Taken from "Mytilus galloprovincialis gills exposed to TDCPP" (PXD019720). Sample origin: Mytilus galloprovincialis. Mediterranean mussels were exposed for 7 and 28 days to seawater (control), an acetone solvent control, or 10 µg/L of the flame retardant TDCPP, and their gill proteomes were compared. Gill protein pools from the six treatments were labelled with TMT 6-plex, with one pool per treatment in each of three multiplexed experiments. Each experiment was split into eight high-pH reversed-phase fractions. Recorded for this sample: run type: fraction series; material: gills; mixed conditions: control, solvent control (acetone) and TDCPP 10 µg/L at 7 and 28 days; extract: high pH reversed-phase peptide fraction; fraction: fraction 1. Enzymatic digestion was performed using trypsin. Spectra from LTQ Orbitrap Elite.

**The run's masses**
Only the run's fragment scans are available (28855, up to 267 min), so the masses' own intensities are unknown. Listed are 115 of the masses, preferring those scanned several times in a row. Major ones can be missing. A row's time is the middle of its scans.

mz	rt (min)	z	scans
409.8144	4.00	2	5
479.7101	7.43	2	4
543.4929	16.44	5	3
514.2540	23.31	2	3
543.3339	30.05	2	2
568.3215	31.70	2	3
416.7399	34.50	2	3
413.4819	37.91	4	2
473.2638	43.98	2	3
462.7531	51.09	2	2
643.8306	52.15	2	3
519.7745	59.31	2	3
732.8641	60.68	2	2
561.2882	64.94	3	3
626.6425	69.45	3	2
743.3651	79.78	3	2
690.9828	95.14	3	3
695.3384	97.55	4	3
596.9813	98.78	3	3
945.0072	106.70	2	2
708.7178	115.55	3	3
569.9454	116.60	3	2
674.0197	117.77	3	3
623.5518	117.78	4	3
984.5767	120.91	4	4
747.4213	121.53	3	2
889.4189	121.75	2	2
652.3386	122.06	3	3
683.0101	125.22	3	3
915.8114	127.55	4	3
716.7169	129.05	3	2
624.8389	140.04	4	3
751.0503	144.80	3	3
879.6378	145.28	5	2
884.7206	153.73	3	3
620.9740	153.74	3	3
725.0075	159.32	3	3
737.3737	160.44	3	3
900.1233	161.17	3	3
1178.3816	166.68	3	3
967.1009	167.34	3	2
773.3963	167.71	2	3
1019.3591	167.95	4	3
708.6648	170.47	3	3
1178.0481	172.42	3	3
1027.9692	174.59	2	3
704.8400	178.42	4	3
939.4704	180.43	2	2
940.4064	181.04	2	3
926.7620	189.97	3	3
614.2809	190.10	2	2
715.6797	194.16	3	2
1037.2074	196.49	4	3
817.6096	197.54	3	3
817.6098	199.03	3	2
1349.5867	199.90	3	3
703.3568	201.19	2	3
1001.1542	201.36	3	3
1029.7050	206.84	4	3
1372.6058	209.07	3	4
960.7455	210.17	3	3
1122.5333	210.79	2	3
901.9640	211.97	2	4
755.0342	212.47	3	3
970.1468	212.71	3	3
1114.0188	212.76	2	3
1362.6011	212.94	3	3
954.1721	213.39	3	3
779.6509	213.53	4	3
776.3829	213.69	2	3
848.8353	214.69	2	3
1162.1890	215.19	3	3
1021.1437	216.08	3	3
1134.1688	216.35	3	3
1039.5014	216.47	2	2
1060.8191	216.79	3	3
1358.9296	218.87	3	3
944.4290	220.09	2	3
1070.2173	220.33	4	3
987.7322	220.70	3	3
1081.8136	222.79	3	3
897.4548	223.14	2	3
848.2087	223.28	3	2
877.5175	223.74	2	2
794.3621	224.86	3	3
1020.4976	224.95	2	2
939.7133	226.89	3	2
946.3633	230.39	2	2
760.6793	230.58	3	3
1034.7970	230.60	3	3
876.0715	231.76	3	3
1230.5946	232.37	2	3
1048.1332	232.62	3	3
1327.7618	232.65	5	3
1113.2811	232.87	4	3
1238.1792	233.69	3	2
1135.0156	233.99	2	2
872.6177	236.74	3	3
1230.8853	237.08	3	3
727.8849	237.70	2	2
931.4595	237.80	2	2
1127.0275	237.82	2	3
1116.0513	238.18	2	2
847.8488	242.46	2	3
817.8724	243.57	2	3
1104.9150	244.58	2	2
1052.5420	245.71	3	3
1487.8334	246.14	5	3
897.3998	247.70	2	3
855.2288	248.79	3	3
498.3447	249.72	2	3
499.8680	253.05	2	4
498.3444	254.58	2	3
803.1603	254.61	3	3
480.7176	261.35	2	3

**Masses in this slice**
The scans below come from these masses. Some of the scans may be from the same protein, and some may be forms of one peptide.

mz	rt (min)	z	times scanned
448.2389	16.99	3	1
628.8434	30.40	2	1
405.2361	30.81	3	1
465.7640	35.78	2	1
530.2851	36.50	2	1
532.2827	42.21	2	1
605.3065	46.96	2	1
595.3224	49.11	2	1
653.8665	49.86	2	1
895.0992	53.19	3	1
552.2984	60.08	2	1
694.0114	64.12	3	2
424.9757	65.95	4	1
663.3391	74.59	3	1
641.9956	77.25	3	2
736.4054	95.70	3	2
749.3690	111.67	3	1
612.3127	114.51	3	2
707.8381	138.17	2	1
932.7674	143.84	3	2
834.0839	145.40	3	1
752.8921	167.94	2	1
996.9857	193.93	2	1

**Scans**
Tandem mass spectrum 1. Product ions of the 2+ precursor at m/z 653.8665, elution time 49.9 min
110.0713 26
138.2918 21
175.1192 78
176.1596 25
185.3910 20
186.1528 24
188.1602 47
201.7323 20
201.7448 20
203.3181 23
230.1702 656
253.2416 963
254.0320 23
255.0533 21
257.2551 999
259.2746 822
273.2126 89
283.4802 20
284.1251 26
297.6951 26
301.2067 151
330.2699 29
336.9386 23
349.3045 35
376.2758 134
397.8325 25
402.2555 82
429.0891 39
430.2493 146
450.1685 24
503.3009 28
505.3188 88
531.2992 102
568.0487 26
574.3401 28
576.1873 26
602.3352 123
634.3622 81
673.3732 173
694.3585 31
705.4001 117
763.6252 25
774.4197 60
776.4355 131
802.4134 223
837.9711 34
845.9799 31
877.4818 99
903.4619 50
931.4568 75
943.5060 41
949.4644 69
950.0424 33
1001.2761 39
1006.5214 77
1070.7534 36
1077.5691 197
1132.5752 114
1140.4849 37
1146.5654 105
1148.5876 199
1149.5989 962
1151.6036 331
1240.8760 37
Proposed peptide: [+229.1629]-AETAAEEK[+229.1629] (prob. 99%)
Protein: Heterogeneous nuclear ribonucleoprotein U-like protein 1 (MGAL_10B089237, A0A8B6GMB0)
Assigned peaks: intact tag at 230.1702, a_1 at 273.2126, b_1 at 301.2067, y_1 at 376.2758, a_2 at 402.2555, b_2 at 430.2493, a_3 at 503.3009, y_2 at 505.3188, b_3 at 531.2992, a_4 at 574.3401, b_4 at 602.3352, y_3 at 634.3622, b_5 at 673.3732, y_4 at 705.4001, a_6 at 774.4197, y_5 at 776.4355, b_6 at 802.4134, y_6 at 877.4818, a_7 at 903.4619, b_7 at 931.4568, y_7 at 1006.5214

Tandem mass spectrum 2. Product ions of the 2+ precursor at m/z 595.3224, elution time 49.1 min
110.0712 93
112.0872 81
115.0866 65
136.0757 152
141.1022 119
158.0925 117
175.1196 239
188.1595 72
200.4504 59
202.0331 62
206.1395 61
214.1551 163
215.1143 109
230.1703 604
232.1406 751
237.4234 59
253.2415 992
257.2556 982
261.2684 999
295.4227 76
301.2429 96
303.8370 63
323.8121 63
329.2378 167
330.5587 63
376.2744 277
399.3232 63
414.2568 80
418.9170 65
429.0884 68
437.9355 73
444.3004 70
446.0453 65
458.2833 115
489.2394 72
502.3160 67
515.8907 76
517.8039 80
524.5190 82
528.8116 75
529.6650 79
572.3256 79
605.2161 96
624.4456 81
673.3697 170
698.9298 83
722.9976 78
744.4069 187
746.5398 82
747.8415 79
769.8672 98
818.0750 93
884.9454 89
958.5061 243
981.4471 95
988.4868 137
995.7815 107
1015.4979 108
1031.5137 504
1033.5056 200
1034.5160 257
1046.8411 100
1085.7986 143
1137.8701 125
Proposed peptide: [+229.1629]-VENTAVDGR (prob. 99%)
Protein: Pericentriolar material 1 protein (MGAL_10B075933, A0A8B6DK06)
Assigned peaks: imm(R-NH3) at 112.0872, y_1-NH3 at 158.0925, y_1 at 175.1196, y_2-NH3 at 215.1143, intact tag at 230.1703, y_2 at 232.1406, a_1 at 301.2429, b_1 at 329.2378, b_2 at 458.2833, b_3 at 572.3256, b_4 at 673.3697, b_5 at 744.4069, b_7 at 958.5061

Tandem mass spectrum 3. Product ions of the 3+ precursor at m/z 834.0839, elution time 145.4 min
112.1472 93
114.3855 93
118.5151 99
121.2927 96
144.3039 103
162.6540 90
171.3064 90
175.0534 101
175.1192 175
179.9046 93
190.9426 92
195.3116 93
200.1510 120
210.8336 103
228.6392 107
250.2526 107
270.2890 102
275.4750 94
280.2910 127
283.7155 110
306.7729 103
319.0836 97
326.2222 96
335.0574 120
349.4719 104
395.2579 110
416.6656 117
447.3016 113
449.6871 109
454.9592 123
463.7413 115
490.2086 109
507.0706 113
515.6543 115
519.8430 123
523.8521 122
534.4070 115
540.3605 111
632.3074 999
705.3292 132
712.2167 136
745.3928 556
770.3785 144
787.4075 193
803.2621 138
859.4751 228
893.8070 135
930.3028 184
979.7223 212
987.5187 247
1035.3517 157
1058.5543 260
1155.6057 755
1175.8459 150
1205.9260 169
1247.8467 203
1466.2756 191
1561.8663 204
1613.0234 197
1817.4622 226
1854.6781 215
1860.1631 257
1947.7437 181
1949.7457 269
Proposed peptide: [+229.1629]-SAEDIIQDDEPASLQQQIDR (prob. 90%)
Protein: Pericentriolar material 1 protein (MGAL_10B075933, A0A8B6DK06)
Assigned peaks: y_1 at 175.1192, b_4 at 632.3074, b_5 at 745.3928, y_6-NH3 at 770.3785, y_6 at 787.4075, y_8 at 987.5187, y_9 at 1058.5543, y_10 at 1155.6057

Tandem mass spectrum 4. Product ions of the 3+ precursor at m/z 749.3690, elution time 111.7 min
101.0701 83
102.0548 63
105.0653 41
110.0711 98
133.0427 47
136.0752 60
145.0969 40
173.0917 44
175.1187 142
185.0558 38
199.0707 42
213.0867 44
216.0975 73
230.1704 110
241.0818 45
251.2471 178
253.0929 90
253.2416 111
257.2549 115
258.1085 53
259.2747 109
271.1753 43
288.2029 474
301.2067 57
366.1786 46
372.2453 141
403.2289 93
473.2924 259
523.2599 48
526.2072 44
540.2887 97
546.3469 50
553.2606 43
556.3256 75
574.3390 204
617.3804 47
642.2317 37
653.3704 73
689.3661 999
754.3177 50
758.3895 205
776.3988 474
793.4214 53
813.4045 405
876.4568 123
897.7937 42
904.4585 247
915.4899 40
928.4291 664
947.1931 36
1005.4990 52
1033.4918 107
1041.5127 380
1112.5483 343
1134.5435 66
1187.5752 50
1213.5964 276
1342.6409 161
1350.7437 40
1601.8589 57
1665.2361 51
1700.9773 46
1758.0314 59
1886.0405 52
Proposed peptide: [+229.1629]-AATTDSQETAIDC[+57.0215]LHDLR (prob. 99%)
Protein: MAGUK p55 subfamily member 6 (MGAL_10B005294, A0A8B6DCW7)
Assigned peaks: imm(Q) at 101.0701, imm(E) at 102.0548, imm(H) at 110.0711, imm(C(cam)) at 133.0427, internal AT-CO at 145.0969, internal AT at 173.0917, y_1 at 175.1187, internal SQ at 216.0975, intact tag at 230.1704, internal HD at 253.0929, internal QE at 258.1085, y_2-NH3 at 271.1753, y_2 at 288.2029, b_1 at 301.2067, internal LHD at 366.1786, b_2 at 372.2453, y_3 at 403.2289, b_3 at 473.2924, y_4-NH3 at 523.2599, internal DC[+57.0215]LH at 526.2072, y_4 at 540.2887, a_4 at 546.3469, b_4-H2O at 556.3256, b_4 at 574.3390, y_5 at 653.3704, b_5 at 689.3661, b_6-H2O at 758.3895, b_6 at 776.3988, y_6 at 813.4045, a_7 at 876.4568, b_7 at 904.4585, y_7 at 928.4291, a_8 at 1005.4990, b_8 at 1033.4918, y_8 at 1041.5127, y_9 at 1112.5483, b_9 at 1134.5435, b_10-H2O at 1187.5752, y_10 at 1213.5964, y_11 at 1342.6409

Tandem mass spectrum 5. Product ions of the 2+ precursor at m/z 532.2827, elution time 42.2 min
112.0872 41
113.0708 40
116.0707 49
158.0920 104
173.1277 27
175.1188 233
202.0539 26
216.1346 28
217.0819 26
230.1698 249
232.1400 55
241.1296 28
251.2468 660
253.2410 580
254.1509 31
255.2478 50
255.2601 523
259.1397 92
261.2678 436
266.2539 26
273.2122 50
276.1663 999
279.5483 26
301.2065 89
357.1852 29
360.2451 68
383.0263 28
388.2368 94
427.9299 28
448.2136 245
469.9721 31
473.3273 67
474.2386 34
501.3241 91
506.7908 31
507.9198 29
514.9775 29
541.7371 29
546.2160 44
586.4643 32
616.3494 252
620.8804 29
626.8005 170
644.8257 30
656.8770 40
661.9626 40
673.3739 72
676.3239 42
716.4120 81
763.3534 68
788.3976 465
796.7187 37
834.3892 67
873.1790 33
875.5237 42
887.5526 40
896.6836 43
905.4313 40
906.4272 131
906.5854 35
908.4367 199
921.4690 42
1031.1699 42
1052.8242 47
Proposed peptide: [+229.1629]-ASIDGDTR (prob. 99%)
Protein: Uncharacterized protein (MGAL_10B055727, A0A8B6DMB9)
Assigned peaks: imm(R-NH3) at 112.0872, y_1-NH3 at 158.0920, y_1 at 175.1188, internal DT at 217.0819, intact tag at 230.1698, y_2-NH3 at 259.1397, a_1 at 273.2122, y_2 at 276.1663, b_1 at 301.2065, a_2 at 360.2451, b_2 at 388.2368, y_4 at 448.2136, a_3 at 473.3273, b_3 at 501.3241, y_5-NH3 at 546.2160, b_4 at 616.3494, b_5 at 673.3739, y_6 at 676.3239, y_7 at 763.3534, b_6 at 788.3976

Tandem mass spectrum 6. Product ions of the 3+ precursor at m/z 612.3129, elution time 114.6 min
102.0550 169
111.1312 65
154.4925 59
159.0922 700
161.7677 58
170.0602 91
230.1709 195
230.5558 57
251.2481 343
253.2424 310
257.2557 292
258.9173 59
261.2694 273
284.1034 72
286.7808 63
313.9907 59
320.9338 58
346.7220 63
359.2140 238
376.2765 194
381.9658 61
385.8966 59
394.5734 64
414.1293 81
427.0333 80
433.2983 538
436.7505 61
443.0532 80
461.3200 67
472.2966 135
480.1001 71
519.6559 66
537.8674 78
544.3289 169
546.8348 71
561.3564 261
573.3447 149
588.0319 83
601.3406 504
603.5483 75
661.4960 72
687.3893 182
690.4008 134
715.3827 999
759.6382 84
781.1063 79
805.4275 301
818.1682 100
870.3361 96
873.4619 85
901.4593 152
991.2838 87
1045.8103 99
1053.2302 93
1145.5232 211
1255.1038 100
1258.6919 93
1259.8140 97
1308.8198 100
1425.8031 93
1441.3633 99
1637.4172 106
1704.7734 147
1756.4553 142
Proposed peptide: [+229.1629]-ELENWEDEQGK[+229.1629] (prob. 99%)
Protein: Protein kinase domain-containing protein (MGAL_10B061119, A0A8B6EB92)
Assigned peaks: imm(E) at 102.0550, imm(W) at 159.0922, intact tag at 230.1709, b_1 at 359.2140, y_1 at 376.2765, y_2 at 433.2983, b_2 at 472.2966, y_3-NH3 at 544.3289, y_3 at 561.3564, a_3 at 573.3447, b_3 at 601.3406, a_4 at 687.3893, y_4 at 690.4008, b_4 at 715.3827, y_5 at 805.4275, b_5 at 901.4593, b_7 at 1145.5232

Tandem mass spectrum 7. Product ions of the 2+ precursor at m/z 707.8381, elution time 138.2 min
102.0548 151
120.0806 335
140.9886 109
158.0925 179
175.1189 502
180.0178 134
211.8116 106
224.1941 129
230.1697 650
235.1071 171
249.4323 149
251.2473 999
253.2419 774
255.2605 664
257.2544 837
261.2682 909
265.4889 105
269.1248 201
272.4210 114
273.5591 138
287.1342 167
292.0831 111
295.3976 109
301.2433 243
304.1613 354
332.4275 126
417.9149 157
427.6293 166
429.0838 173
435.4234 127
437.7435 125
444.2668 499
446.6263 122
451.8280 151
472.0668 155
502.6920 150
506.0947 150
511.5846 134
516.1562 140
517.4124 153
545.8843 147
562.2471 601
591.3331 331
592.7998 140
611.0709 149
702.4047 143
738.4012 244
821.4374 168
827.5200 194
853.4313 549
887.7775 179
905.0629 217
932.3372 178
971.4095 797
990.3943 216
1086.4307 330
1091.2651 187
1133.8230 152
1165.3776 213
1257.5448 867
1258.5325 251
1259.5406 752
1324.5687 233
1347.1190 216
Proposed peptide: [+229.1629]-VDFFDEEER (prob. 99%)
Protein: UBC core domain-containing protein (MGAL_10B035011, A0A8B6FGE9)
Assigned peaks: imm(E) at 102.0548, imm(F) at 120.0806, y_1-NH3 at 158.0925, y_1 at 175.1189, intact tag at 230.1697, y_2-NH3 at 287.1342, a_1 at 301.2433, y_2 at 304.1613, b_2 at 444.2668, y_4 at 562.2471, b_3 at 591.3331, b_4 at 738.4012, b_5 at 853.4313, y_7 at 971.4095, y_8 at 1086.4307

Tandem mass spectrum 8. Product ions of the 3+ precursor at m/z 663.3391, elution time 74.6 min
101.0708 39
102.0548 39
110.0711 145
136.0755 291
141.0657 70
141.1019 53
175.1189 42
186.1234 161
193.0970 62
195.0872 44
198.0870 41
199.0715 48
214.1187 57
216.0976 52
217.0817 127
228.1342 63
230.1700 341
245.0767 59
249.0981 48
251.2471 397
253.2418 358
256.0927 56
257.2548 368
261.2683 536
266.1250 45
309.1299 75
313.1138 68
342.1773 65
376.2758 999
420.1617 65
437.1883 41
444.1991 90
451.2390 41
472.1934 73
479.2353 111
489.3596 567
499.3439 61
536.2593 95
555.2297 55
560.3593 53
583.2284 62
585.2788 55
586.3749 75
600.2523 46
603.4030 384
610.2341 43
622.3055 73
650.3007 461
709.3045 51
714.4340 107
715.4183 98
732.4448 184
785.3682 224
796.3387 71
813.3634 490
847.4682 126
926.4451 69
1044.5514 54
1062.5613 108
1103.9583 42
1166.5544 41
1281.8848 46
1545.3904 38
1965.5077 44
Proposed peptide: NVQHGNYLGGTDENLK[+229.1629] (prob. 99%)
Protein: Isoform a (AM593_03519, A0A3L5TRU1)
Assigned peaks: imm(Q) at 101.0708, imm(E) at 102.0548, imm(H) at 110.0711, imm(Y) at 136.0755, a_2 at 186.1234, internal HG at 195.0872, internal GGT-H2O at 198.0870, internal TD-H2O at 199.0715, b_2 at 214.1187, internal GGT at 216.0976, internal TD at 217.0817, internal VQ at 228.1342, intact tag at 230.1700, internal DE at 245.0767, internal QH at 266.1250, internal HGN at 309.1299, b_3 at 342.1773, y_1 at 376.2758, internal QHGN at 437.1883, a_4 at 451.2390, internal HGNY at 472.1934, b_4 at 479.2353, y_2 at 489.3596, b_5 at 536.2593, y_3-NH3 at 586.3749, y_3 at 603.4030, a_6 at 622.3055, b_6 at 650.3007, y_4-H2O at 714.4340, y_4-NH3 at 715.4183, y_4 at 732.4448, a_7 at 785.3682, b_7-NH3 at 796.3387, b_7 at 813.3634, y_5 at 847.4682, b_8 at 926.4451, y_8-H2O at 1044.5514, y_8 at 1062.5613

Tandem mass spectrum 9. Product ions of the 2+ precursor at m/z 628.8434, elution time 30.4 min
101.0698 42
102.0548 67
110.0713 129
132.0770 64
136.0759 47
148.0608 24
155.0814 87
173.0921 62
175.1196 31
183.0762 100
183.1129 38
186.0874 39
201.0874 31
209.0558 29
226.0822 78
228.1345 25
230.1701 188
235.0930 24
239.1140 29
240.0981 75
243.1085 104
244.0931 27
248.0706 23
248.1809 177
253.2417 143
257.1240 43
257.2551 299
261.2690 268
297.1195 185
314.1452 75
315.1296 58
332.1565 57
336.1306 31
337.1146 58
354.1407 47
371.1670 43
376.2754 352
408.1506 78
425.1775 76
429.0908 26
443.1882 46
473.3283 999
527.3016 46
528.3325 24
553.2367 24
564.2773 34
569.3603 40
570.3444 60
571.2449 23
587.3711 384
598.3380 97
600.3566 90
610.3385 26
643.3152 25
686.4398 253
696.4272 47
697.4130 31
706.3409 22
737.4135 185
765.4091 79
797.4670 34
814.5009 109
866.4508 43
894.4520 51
Proposed peptide: EANQQVNPK[+229.1629] (prob. 99%)
Protein: RNA helicase (AM593_04295, A0A3L5TU64)
Assigned peaks: imm(Q) at 101.0698, a_1 at 102.0548, a_2 at 173.0921, b_2-H2O at 183.0762, internal AN at 186.0874, b_2 at 201.0874, internal QV at 228.1345, intact tag at 230.1701, internal NQ at 243.1085, internal QQ at 257.1240, b_3-H2O at 297.1195, internal ANQ at 314.1452, b_3 at 315.1296, internal NQQ at 371.1670, y_1 at 376.2754, b_4-H2O at 425.1775, b_4 at 443.1882, y_2 at 473.3283, b_5-H2O at 553.2367, y_3-H2O at 569.3603, y_3-NH3 at 570.3444, b_5 at 571.2449, y_3 at 587.3711, y_4 at 686.4398, y_5-NH3 at 797.4670, y_5 at 814.5009

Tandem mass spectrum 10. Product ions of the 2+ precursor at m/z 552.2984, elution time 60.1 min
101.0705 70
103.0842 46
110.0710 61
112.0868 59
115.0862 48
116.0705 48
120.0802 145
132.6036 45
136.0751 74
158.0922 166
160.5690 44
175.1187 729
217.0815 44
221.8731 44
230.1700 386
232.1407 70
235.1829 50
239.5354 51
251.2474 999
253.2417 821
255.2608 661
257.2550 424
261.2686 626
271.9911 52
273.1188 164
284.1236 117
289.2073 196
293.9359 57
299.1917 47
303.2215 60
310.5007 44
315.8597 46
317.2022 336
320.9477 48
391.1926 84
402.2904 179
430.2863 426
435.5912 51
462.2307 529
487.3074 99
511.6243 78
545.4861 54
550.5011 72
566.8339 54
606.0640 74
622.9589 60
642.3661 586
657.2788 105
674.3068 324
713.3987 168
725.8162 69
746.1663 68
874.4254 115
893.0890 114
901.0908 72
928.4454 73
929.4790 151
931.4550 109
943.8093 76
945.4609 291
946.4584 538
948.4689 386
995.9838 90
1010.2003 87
Proposed peptide: [+229.1629]-SIPDATDR (prob. 95%)
Protein: Uncharacterized protein (MGAL_10B001231, A0A8B6GDL8)
Assigned peaks: imm(R-NH3) at 112.0868, y_1-NH3 at 158.0922, y_1 at 175.1187, intact tag at 230.1700, y_2-NH3 at 273.1188, internal PDA at 284.1236, a_1 at 289.2073, b_1 at 317.2022, y_3 at 391.1926, a_2 at 402.2904, b_2 at 430.2863, y_4 at 462.2307, b_4 at 642.3661, y_6-NH3 at 657.2788, y_6 at 674.3068, b_5 at 713.3987, b_7 at 929.4790

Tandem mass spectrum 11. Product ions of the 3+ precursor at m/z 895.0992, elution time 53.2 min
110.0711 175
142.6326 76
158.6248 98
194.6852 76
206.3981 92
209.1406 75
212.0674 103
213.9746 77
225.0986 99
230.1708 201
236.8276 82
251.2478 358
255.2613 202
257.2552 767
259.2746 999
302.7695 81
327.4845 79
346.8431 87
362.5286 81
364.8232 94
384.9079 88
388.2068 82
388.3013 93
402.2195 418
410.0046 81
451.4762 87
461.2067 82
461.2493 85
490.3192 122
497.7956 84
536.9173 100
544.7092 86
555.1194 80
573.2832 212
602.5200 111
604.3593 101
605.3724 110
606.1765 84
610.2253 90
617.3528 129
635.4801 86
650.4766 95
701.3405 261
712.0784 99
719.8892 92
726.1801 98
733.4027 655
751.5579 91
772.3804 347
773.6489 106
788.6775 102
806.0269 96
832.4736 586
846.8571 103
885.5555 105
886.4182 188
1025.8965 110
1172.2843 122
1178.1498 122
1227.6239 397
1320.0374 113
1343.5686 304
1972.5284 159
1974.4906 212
Proposed peptide: [+229.1629]-GN[+0.9840]GNQANNNNDIGNSHVENNK[+229.1629] (prob. 95%)
Protein: Uncharacterized protein (MGAL_10B012054, A0A8B6F1R7)
Assigned peaks: imm(H) at 110.0711, intact tag at 230.1708, b_2 at 402.2195, y_2 at 490.3192, b_4 at 573.2832, y_3 at 604.3593, b_5 at 701.3405, y_4 at 733.4027, b_6 at 772.3804, y_5 at 832.4736, b_7 at 886.4182, y_9 at 1227.6239, b_11 at 1343.5686

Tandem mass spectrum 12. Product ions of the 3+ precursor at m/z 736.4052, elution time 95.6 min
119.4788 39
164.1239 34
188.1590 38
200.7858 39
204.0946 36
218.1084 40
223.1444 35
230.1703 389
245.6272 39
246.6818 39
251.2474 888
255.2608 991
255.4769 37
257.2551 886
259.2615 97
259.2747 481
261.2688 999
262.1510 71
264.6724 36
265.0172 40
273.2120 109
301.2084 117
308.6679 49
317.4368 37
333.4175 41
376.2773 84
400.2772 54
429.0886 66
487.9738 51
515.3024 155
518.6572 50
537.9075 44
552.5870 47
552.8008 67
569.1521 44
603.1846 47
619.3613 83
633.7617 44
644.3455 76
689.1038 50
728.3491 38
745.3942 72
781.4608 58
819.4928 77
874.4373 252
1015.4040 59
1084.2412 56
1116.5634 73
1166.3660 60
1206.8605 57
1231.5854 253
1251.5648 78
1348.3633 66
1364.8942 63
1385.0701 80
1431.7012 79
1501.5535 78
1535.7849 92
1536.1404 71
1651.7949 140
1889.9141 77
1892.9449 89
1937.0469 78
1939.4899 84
Proposed peptide: [+229.1629]-AVDETEIEDK[+229.1629]GGEK[+229.1629] (prob. 99%)
Protein: Uncharacterized protein (MGAL_10B015569, A0A8B6ES39)
Assigned peaks: intact tag at 230.1703, a_1 at 273.2120, b_1 at 301.2084, y_1 at 376.2773, b_2 at 400.2772, b_3 at 515.3024, y_4 at 619.3613, b_4 at 644.3455, b_5 at 745.3942, b_6 at 874.4373, b_8 at 1116.5634, b_9 at 1231.5854

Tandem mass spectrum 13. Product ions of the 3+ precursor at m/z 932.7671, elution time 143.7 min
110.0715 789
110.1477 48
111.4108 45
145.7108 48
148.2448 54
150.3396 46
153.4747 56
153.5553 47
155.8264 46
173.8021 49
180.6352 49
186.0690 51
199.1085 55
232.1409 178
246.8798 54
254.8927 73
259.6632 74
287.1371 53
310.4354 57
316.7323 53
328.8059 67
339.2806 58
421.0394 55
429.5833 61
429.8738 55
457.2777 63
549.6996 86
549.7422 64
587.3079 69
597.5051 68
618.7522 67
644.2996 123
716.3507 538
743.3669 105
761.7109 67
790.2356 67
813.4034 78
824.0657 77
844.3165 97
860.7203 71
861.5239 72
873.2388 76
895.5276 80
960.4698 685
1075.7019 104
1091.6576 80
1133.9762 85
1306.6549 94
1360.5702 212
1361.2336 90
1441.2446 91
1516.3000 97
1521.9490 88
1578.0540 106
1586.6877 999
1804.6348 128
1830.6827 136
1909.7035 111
Proposed peptide: [+229.1629]-MPEEPFHIPETEEEEVPEADGR (prob. 90%)
Protein: RING-type E3 ubiquitin transferase (MGAL_10B063918, A0A8B6CCB1)
Assigned peaks: imm(H) at 110.0715, y_2 at 232.1409, b_3 at 587.3079, y_6 at 644.2996, b_4 at 716.3507, y_7 at 743.3669, b_5 at 813.4034, b_6 at 960.4698, y_14 at 1586.6877

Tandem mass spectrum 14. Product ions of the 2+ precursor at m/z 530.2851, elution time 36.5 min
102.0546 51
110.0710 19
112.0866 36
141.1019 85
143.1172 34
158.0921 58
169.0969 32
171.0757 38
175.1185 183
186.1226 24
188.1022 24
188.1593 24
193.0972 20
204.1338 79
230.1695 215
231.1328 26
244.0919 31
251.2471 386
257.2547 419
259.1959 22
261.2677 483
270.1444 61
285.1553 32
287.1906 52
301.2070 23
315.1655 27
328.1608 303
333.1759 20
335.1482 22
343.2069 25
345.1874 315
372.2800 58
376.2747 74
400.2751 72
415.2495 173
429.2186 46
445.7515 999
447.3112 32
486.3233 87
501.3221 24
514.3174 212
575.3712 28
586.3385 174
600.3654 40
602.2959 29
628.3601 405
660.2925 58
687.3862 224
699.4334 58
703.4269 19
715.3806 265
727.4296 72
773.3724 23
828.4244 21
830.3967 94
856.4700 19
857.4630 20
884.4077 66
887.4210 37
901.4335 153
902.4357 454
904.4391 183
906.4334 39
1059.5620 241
Proposed peptide: [+229.1629]-GLEGEP[+15.9949]GR (prob. 90%)
Protein: Collagen, type IV, alpha (MGAL_10B042321, A0A8B6CLB1)
Assigned peaks: imm(E) at 102.0546, imm(R-NH3) at 112.0866, y_1-NH3 at 158.0921, y_1 at 175.1185, intact tag at 230.1695, a_1 at 259.1959, b_1 at 287.1906, y_3-NH3 at 328.1608, y_3 at 345.1874, a_2 at 372.2800, b_2 at 400.2751, a_3 at 501.3221, b_4 at 586.3385, y_6 at 660.2925, a_5 at 687.3862, b_5 at 715.3806, y_7 at 773.3724, b_6 at 828.4244, precursor at 1059.5620

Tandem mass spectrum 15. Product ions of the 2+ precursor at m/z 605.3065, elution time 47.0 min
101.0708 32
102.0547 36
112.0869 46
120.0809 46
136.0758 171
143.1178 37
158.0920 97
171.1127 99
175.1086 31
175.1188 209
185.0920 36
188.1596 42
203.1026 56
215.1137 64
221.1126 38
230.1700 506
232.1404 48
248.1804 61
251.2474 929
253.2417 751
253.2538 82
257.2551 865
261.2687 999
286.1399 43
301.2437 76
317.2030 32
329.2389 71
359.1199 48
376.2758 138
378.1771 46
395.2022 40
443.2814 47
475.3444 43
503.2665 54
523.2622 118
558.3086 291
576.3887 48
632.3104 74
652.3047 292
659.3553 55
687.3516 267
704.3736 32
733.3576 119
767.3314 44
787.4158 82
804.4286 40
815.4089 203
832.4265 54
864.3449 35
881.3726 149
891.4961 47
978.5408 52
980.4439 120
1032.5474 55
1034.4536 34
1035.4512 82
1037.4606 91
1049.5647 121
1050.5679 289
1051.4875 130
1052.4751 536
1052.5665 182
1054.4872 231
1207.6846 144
Proposed peptide: [+229.1629]-VNDEQYGR (prob. 99%)
Protein: Coatomer subunit delta (MGAL_10B042941, A0A8B6E248)
Assigned peaks: imm(Q) at 101.0708, imm(E) at 102.0547, imm(R-NH3) at 112.0869, imm(Y) at 136.0758, y_1-NH3 at 158.0920, y_1 at 175.1188, y_2-NH3 at 215.1137, intact tag at 230.1700, y_2 at 232.1404, a_1 at 301.2437, b_1 at 329.2389, internal NDE at 359.1199, y_3-NH3 at 378.1771, y_3 at 395.2022, b_2 at 443.2814, y_4 at 523.2622, b_3 at 558.3086, y_5 at 652.3047, a_4 at 659.3553, b_4 at 687.3516, y_6 at 767.3314, a_5 at 787.4158, b_5 at 815.4089, y_7-NH3 at 864.3449, y_7 at 881.3726

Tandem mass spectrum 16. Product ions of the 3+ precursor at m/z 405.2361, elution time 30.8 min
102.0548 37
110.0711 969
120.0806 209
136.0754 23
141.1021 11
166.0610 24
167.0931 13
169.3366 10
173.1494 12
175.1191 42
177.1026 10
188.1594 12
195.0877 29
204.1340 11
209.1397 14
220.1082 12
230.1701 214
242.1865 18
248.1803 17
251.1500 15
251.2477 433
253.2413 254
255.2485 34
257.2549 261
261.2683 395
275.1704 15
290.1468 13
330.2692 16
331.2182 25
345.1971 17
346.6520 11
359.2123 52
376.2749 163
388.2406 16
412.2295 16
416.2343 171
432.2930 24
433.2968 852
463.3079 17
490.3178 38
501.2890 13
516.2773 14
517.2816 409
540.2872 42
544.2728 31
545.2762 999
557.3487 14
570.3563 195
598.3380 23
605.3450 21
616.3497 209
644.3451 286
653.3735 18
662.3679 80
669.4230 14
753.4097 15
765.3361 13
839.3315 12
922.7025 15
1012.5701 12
Proposed peptide: [+229.1629]-EGEVHGK[+229.1629] (prob. 99%)
Protein: MAGUK p55 subfamily member 6 (MGAL_10B005294, A0A8B6DCW7)
Assigned peaks: imm(E) at 102.0548, imm(H) at 110.0711, internal HG-CO at 167.0931, internal HG at 195.0877, intact tag at 230.1701, a_1 at 331.2182, b_1 at 359.2123, y_1 at 376.2749, a_2 at 388.2406, b_2 at 416.2343, y_2 at 433.2968, a_3 at 517.2816, b_3 at 545.2762, y_3 at 570.3563, a_4 at 616.3497, b_4 at 644.3451, y_4 at 669.4230

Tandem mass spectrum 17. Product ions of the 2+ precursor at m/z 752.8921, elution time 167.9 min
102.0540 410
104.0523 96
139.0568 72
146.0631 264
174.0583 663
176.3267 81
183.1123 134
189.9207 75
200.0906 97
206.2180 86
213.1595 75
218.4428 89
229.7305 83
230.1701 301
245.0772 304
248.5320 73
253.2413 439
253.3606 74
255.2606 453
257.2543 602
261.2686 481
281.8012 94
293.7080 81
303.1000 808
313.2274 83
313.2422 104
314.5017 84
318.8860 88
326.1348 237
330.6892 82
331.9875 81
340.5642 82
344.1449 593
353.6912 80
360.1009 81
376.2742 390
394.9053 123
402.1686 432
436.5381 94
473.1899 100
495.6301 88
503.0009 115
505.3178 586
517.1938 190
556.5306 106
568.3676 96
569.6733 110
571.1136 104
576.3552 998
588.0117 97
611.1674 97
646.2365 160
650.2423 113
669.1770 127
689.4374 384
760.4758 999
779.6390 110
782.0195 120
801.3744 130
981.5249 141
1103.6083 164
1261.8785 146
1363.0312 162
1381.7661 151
Proposed peptide: [+42.0106]-MEVDEVALAEK[+229.1629] (prob. 99%)
Protein: 40S ribosomal protein S15 (MGAL_10B062415, A0A8B6H0Q4)
Assigned peaks: imm(E) at 102.0540, imm(M) at 104.0523, a_1 at 146.0631, b_1 at 174.0583, intact tag at 230.1701, internal DE at 245.0772, b_2 at 303.1000, internal EVD-H2O at 326.1348, internal EVD at 344.1449, y_1 at 376.2742, b_3 at 402.1686, internal EVDE at 473.1899, y_2 at 505.3178, b_4 at 517.1938, y_3 at 576.3552, b_5 at 646.2365, y_4 at 689.4374, y_5 at 760.4758, y_8 at 1103.6083

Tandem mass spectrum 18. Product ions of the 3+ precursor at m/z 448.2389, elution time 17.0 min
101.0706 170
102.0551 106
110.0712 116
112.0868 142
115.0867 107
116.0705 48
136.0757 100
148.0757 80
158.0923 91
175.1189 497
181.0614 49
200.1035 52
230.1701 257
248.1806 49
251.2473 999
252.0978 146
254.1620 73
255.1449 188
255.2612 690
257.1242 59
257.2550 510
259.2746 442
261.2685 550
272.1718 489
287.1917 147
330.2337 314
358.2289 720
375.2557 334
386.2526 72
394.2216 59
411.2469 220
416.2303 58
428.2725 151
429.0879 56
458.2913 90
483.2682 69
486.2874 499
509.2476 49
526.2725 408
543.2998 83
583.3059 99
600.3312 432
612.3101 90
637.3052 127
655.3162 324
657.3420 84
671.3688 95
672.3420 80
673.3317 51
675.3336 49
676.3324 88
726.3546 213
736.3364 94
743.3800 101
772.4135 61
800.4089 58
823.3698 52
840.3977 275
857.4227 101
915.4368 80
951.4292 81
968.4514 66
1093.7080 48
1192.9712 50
Proposed peptide: [+229.1629]-GAQNAEDRPR (prob. 99%)
Protein: Uncharacterized protein (MGAL_10B001231, A0A8B6GDL8)
Assigned peaks: imm(Q) at 101.0706, imm(E) at 102.0551, imm(R-NH3) at 112.0868, y_1-NH3 at 158.0923, y_1 at 175.1189, internal AQ at 200.1035, intact tag at 230.1701, y_2-H2O at 254.1620, y_2-NH3 at 255.1449, y_2 at 272.1718, b_1 at 287.1917, a_2 at 330.2337, b_2 at 358.2289, y_3-NH3 at 411.2469, y_3 at 428.2725, a_3 at 458.2913, b_3 at 486.2874, y_4-NH3 at 526.2725, y_4 at 543.2998, b_4-NH3 at 583.3059, b_4 at 600.3312, y_5-NH3 at 655.3162, b_5 at 671.3688, y_5 at 672.3420, y_6-NH3 at 726.3546, y_6 at 743.3800, a_6 at 772.4135, b_6 at 800.4089, y_7-NH3 at 840.3977, y_7 at 857.4227, b_7 at 915.4368, y_8-NH3 at 968.4514

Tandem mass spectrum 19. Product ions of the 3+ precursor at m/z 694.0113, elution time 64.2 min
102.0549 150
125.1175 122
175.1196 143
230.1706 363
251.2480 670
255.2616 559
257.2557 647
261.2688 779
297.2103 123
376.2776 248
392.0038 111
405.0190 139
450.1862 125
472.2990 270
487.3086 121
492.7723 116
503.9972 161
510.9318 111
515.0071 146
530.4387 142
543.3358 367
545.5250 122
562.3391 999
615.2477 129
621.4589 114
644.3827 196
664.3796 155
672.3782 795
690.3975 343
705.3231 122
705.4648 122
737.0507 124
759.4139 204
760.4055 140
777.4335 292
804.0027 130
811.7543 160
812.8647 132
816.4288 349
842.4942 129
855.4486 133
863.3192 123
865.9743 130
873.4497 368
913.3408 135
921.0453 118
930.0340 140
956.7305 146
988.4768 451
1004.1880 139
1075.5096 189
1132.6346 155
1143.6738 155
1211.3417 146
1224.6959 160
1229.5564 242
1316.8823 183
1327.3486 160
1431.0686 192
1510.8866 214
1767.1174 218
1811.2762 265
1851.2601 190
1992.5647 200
Proposed peptide: [+229.1629]-ELAESGGDSNNSQGEK[+229.1629] (prob. 99%)
Protein: BEACH-type PH domain-containing protein (MGAL_10B016791, A0A8B6HF22)
Assigned peaks: imm(E) at 102.0549, intact tag at 230.1706, y_1 at 376.2776, b_2 at 472.2990, y_2-H2O at 487.3086, b_3 at 543.3358, y_3 at 562.3391, a_4 at 644.3827, b_4 at 672.3782, y_4 at 690.3975, b_5 at 759.4139, y_5-NH3 at 760.4055, y_5 at 777.4335, b_6 at 816.4288, b_7-H2O at 855.4486, b_7 at 873.4497, b_8 at 988.4768, b_9 at 1075.5096

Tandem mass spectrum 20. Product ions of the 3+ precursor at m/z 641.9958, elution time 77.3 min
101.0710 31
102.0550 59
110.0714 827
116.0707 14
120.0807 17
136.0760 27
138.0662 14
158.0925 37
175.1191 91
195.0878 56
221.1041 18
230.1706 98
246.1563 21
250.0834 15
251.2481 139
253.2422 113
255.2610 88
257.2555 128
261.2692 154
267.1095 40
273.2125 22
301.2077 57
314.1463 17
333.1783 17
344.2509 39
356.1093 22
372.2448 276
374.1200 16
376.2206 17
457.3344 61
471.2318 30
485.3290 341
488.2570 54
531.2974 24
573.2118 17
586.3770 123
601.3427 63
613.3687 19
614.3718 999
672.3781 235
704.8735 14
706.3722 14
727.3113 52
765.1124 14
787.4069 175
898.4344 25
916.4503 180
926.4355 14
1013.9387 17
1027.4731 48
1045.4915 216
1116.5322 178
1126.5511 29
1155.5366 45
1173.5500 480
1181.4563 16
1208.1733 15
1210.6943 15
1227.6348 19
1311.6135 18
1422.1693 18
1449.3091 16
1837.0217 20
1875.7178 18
Proposed peptide: [+229.1629]-AAIEHGAEEDAINQAR (prob. 99%)
Protein: BEACH-type PH domain-containing protein (MGAL_10B016791, A0A8B6HF22)
Assigned peaks: imm(Q) at 101.0710, imm(E) at 102.0550, imm(H) at 110.0714, y_1-NH3 at 158.0925, y_1 at 175.1191, internal HG at 195.0878, intact tag at 230.1706, y_2 at 246.1563, internal EH at 267.1095, a_1 at 273.2125, b_1 at 301.2077, internal NQA at 314.1463, a_2 at 344.2509, internal EED-H2O at 356.1093, b_2 at 372.2448, internal EED at 374.1200, b_5(2+) at 376.2206, a_3 at 457.3344, y_4-NH3 at 471.2318, b_3 at 485.3290, y_4 at 488.2570, a_4 at 586.3770, y_5 at 601.3427, b_4 at 614.3718, y_6 at 672.3781, y_7 at 787.4069, y_8-H2O at 898.4344, y_8 at 916.4503, y_9-H2O at 1027.4731, y_9 at 1045.4915, y_10 at 1116.5322, y_11-H2O at 1155.5366, y_11 at 1173.5500

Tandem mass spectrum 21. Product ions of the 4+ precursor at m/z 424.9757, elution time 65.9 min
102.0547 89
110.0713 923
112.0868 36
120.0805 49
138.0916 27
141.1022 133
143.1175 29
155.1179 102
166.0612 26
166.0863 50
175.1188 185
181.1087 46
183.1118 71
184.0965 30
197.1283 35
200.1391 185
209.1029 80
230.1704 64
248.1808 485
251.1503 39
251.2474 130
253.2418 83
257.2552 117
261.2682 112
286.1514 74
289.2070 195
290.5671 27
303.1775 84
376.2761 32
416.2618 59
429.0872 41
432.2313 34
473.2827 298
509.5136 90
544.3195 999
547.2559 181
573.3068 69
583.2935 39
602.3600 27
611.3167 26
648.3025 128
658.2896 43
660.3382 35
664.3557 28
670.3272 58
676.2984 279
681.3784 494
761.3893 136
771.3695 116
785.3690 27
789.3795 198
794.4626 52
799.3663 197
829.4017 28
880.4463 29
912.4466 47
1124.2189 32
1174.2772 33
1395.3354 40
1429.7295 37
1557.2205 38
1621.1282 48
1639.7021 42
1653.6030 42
Proposed peptide: [+229.1629]-NLSDDEIHAGLQR (prob. 99%)
Protein: non-specific serine/threonine protein kinase (MGAL_10B094102, A0A8B6HFZ0)
Assigned peaks: imm(E) at 102.0547, imm(H) at 110.0713, imm(R-NH3) at 112.0868, y_1 at 175.1188, internal HA-CO at 181.1087, internal HA at 209.1029, intact tag at 230.1704, internal IH at 251.1503, y_2-NH3 at 286.1514, y_2 at 303.1775, y_3 at 416.2618, y_4 at 473.2827, y_6-NH3 at 664.3557, y_6 at 681.3784, y_7 at 794.4626

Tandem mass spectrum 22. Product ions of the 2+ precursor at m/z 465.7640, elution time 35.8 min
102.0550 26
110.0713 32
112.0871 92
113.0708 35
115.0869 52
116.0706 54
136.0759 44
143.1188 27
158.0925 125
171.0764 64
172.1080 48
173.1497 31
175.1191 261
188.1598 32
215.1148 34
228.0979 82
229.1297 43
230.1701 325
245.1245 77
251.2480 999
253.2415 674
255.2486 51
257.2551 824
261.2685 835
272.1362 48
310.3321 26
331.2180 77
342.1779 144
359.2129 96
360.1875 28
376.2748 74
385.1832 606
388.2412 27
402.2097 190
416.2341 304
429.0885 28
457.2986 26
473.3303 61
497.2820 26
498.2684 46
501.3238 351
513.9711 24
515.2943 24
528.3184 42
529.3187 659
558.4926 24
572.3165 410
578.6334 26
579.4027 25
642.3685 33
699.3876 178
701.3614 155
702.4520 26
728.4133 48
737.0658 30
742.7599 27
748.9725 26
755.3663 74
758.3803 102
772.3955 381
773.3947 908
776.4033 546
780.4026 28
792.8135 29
Proposed peptide: [+229.1629]-EGLP[+15.9949]GGR (prob. 90%)
Protein: Collagen, type IV, alpha (MGAL_10B042321, A0A8B6CLB1)
Assigned peaks: imm(E) at 102.0550, imm(R-NH3) at 112.0871, y_1-NH3 at 158.0925, y_1 at 175.1191, y_2-NH3 at 215.1148, internal P[+15.9949]GG at 228.0979, intact tag at 230.1701, y_3-NH3 at 272.1362, a_1 at 331.2180, b_1 at 359.2129, y_4-NH3 at 385.1832, a_2 at 388.2412, y_4 at 402.2097, b_2 at 416.2341, y_5-NH3 at 498.2684, a_3 at 501.3238, y_5 at 515.2943, b_3 at 529.3187, y_6 at 572.3165, b_4 at 642.3685, b_5 at 699.3876

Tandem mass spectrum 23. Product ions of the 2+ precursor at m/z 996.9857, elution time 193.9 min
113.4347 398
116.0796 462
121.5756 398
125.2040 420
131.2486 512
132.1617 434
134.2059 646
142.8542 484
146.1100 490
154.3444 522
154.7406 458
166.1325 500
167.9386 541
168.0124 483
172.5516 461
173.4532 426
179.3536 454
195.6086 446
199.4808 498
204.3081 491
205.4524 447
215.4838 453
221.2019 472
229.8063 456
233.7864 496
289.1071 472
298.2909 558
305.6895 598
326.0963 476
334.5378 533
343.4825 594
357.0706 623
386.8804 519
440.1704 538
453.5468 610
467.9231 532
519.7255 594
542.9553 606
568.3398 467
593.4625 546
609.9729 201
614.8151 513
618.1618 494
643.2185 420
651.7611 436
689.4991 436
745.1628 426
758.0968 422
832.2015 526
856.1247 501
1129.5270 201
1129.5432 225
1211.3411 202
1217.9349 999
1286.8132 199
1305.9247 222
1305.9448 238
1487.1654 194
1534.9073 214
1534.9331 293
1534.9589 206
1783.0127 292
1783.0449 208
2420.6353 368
Proposed peptide: unknown

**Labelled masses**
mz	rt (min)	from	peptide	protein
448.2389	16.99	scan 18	[+229.1629]-GAQNAEDRPR	Uncharacterized protein (A0A8B6GDL8)
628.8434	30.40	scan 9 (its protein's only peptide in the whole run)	EANQQVNPK[+229.1629]	RNA helicase (A0A3L5TU64) (rests on one peptide)
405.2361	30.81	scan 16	[+229.1629]-EGEVHGK[+229.1629]	MAGUK p55 subfamily member 6 (A0A8B6DCW7)
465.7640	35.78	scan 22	[+229.1629]-EGLP[+15.9949]GGR	Collagen, type IV, alpha (A0A8B6CLB1)
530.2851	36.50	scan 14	[+229.1629]-GLEGEP[+15.9949]GR	Collagen, type IV, alpha (A0A8B6CLB1)
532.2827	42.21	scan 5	[+229.1629]-ASIDGDTR	Uncharacterized protein (A0A8B6DMB9)
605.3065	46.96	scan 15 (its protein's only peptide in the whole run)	[+229.1629]-VNDEQYGR	Coatomer subunit delta (A0A8B6E248) (rests on one peptide)
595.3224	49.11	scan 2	[+229.1629]-VENTAVDGR	Pericentriolar material 1 protein (A0A8B6DK06)
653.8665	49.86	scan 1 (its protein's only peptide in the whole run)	[+229.1629]-AETAAEEK[+229.1629]	Heterogeneous nuclear ribonucleoprotein U-like protein 1 (A0A8B6GMB0) (rests on one peptide)
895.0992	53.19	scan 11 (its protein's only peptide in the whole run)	[+229.1629]-GN[+0.9840]GNQANNNNDIGNSHVENNK[+229.1629]	Uncharacterized protein (A0A8B6F1R7) (rests on one peptide)
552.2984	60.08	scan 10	[+229.1629]-SIPDATDR	Uncharacterized protein (A0A8B6GDL8)
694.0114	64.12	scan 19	[+229.1629]-ELAESGGDSNNSQGEK[+229.1629]	BEACH-type PH domain-containing protein (A0A8B6HF22)
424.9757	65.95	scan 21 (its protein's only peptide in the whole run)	[+229.1629]-NLSDDEIHAGLQR	non-specific serine/threonine protein kinase (A0A8B6HFZ0) (rests on one peptide)
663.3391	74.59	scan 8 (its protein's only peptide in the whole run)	NVQHGNYLGGTDENLK[+229.1629]	Isoform a (A0A3L5TRU1) (rests on one peptide)
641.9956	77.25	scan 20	[+229.1629]-AAIEHGAEEDAINQAR	BEACH-type PH domain-containing protein (A0A8B6HF22)
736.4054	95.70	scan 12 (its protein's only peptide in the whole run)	[+229.1629]-AVDETEIEDK[+229.1629]GGEK[+229.1629]	Uncharacterized protein (A0A8B6ES39) (rests on one peptide)
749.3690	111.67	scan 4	[+229.1629]-AATTDSQETAIDC[+57.0215]LHDLR	MAGUK p55 subfamily member 6 (A0A8B6DCW7)
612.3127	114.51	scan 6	[+229.1629]-ELENWEDEQGK[+229.1629]	Protein kinase domain-containing protein (A0A8B6EB92)
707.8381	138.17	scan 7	[+229.1629]-VDFFDEEER	UBC core domain-containing protein (A0A8B6FGE9)
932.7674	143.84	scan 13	[+229.1629]-MPEEPFHIPETEEEEVPEADGR	RING-type E3 ubiquitin transferase (A0A8B6CCB1)
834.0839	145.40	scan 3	[+229.1629]-SAEDIIQDDEPASLQQQIDR	Pericentriolar material 1 protein (A0A8B6DK06)
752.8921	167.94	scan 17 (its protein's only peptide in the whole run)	[+42.0106]-MEVDEVALAEK[+229.1629]	40S ribosomal protein S15 (A0A8B6H0Q4) (rests on one peptide)
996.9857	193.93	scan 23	unlabelled	-

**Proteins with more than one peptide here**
- Scans 2 and 3: 2 peptides of Pericentriolar material 1 protein (MGAL_10B075933, A0A8B6DK06). These scans cover residues 260-268 and 985-1004 of its 1646 residues.
- Scans 4 and 16: 2 peptides of MAGUK p55 subfamily member 6 (MGAL_10B005294, A0A8B6DCW7). These scans cover residues 3-20 and 398-404 of its 569 residues.
- Scans 10 and 18: 2 peptides of Uncharacterized protein (MGAL_10B001231, A0A8B6GDL8). These scans cover residues 91-98 and 194-203 of its 356 residues.
- Scans 14 and 22: 2 peptides of Collagen, type IV, alpha (MGAL_10B042321, A0A8B6CLB1). These scans cover residues 841-847 and 1270-1277 of its 2212 residues.
- Scans 19 and 20: 2 peptides of BEACH-type PH domain-containing protein (MGAL_10B016791, A0A8B6HF22). These scans cover residues 959-974 and 1776-1791 of its 1906 residues.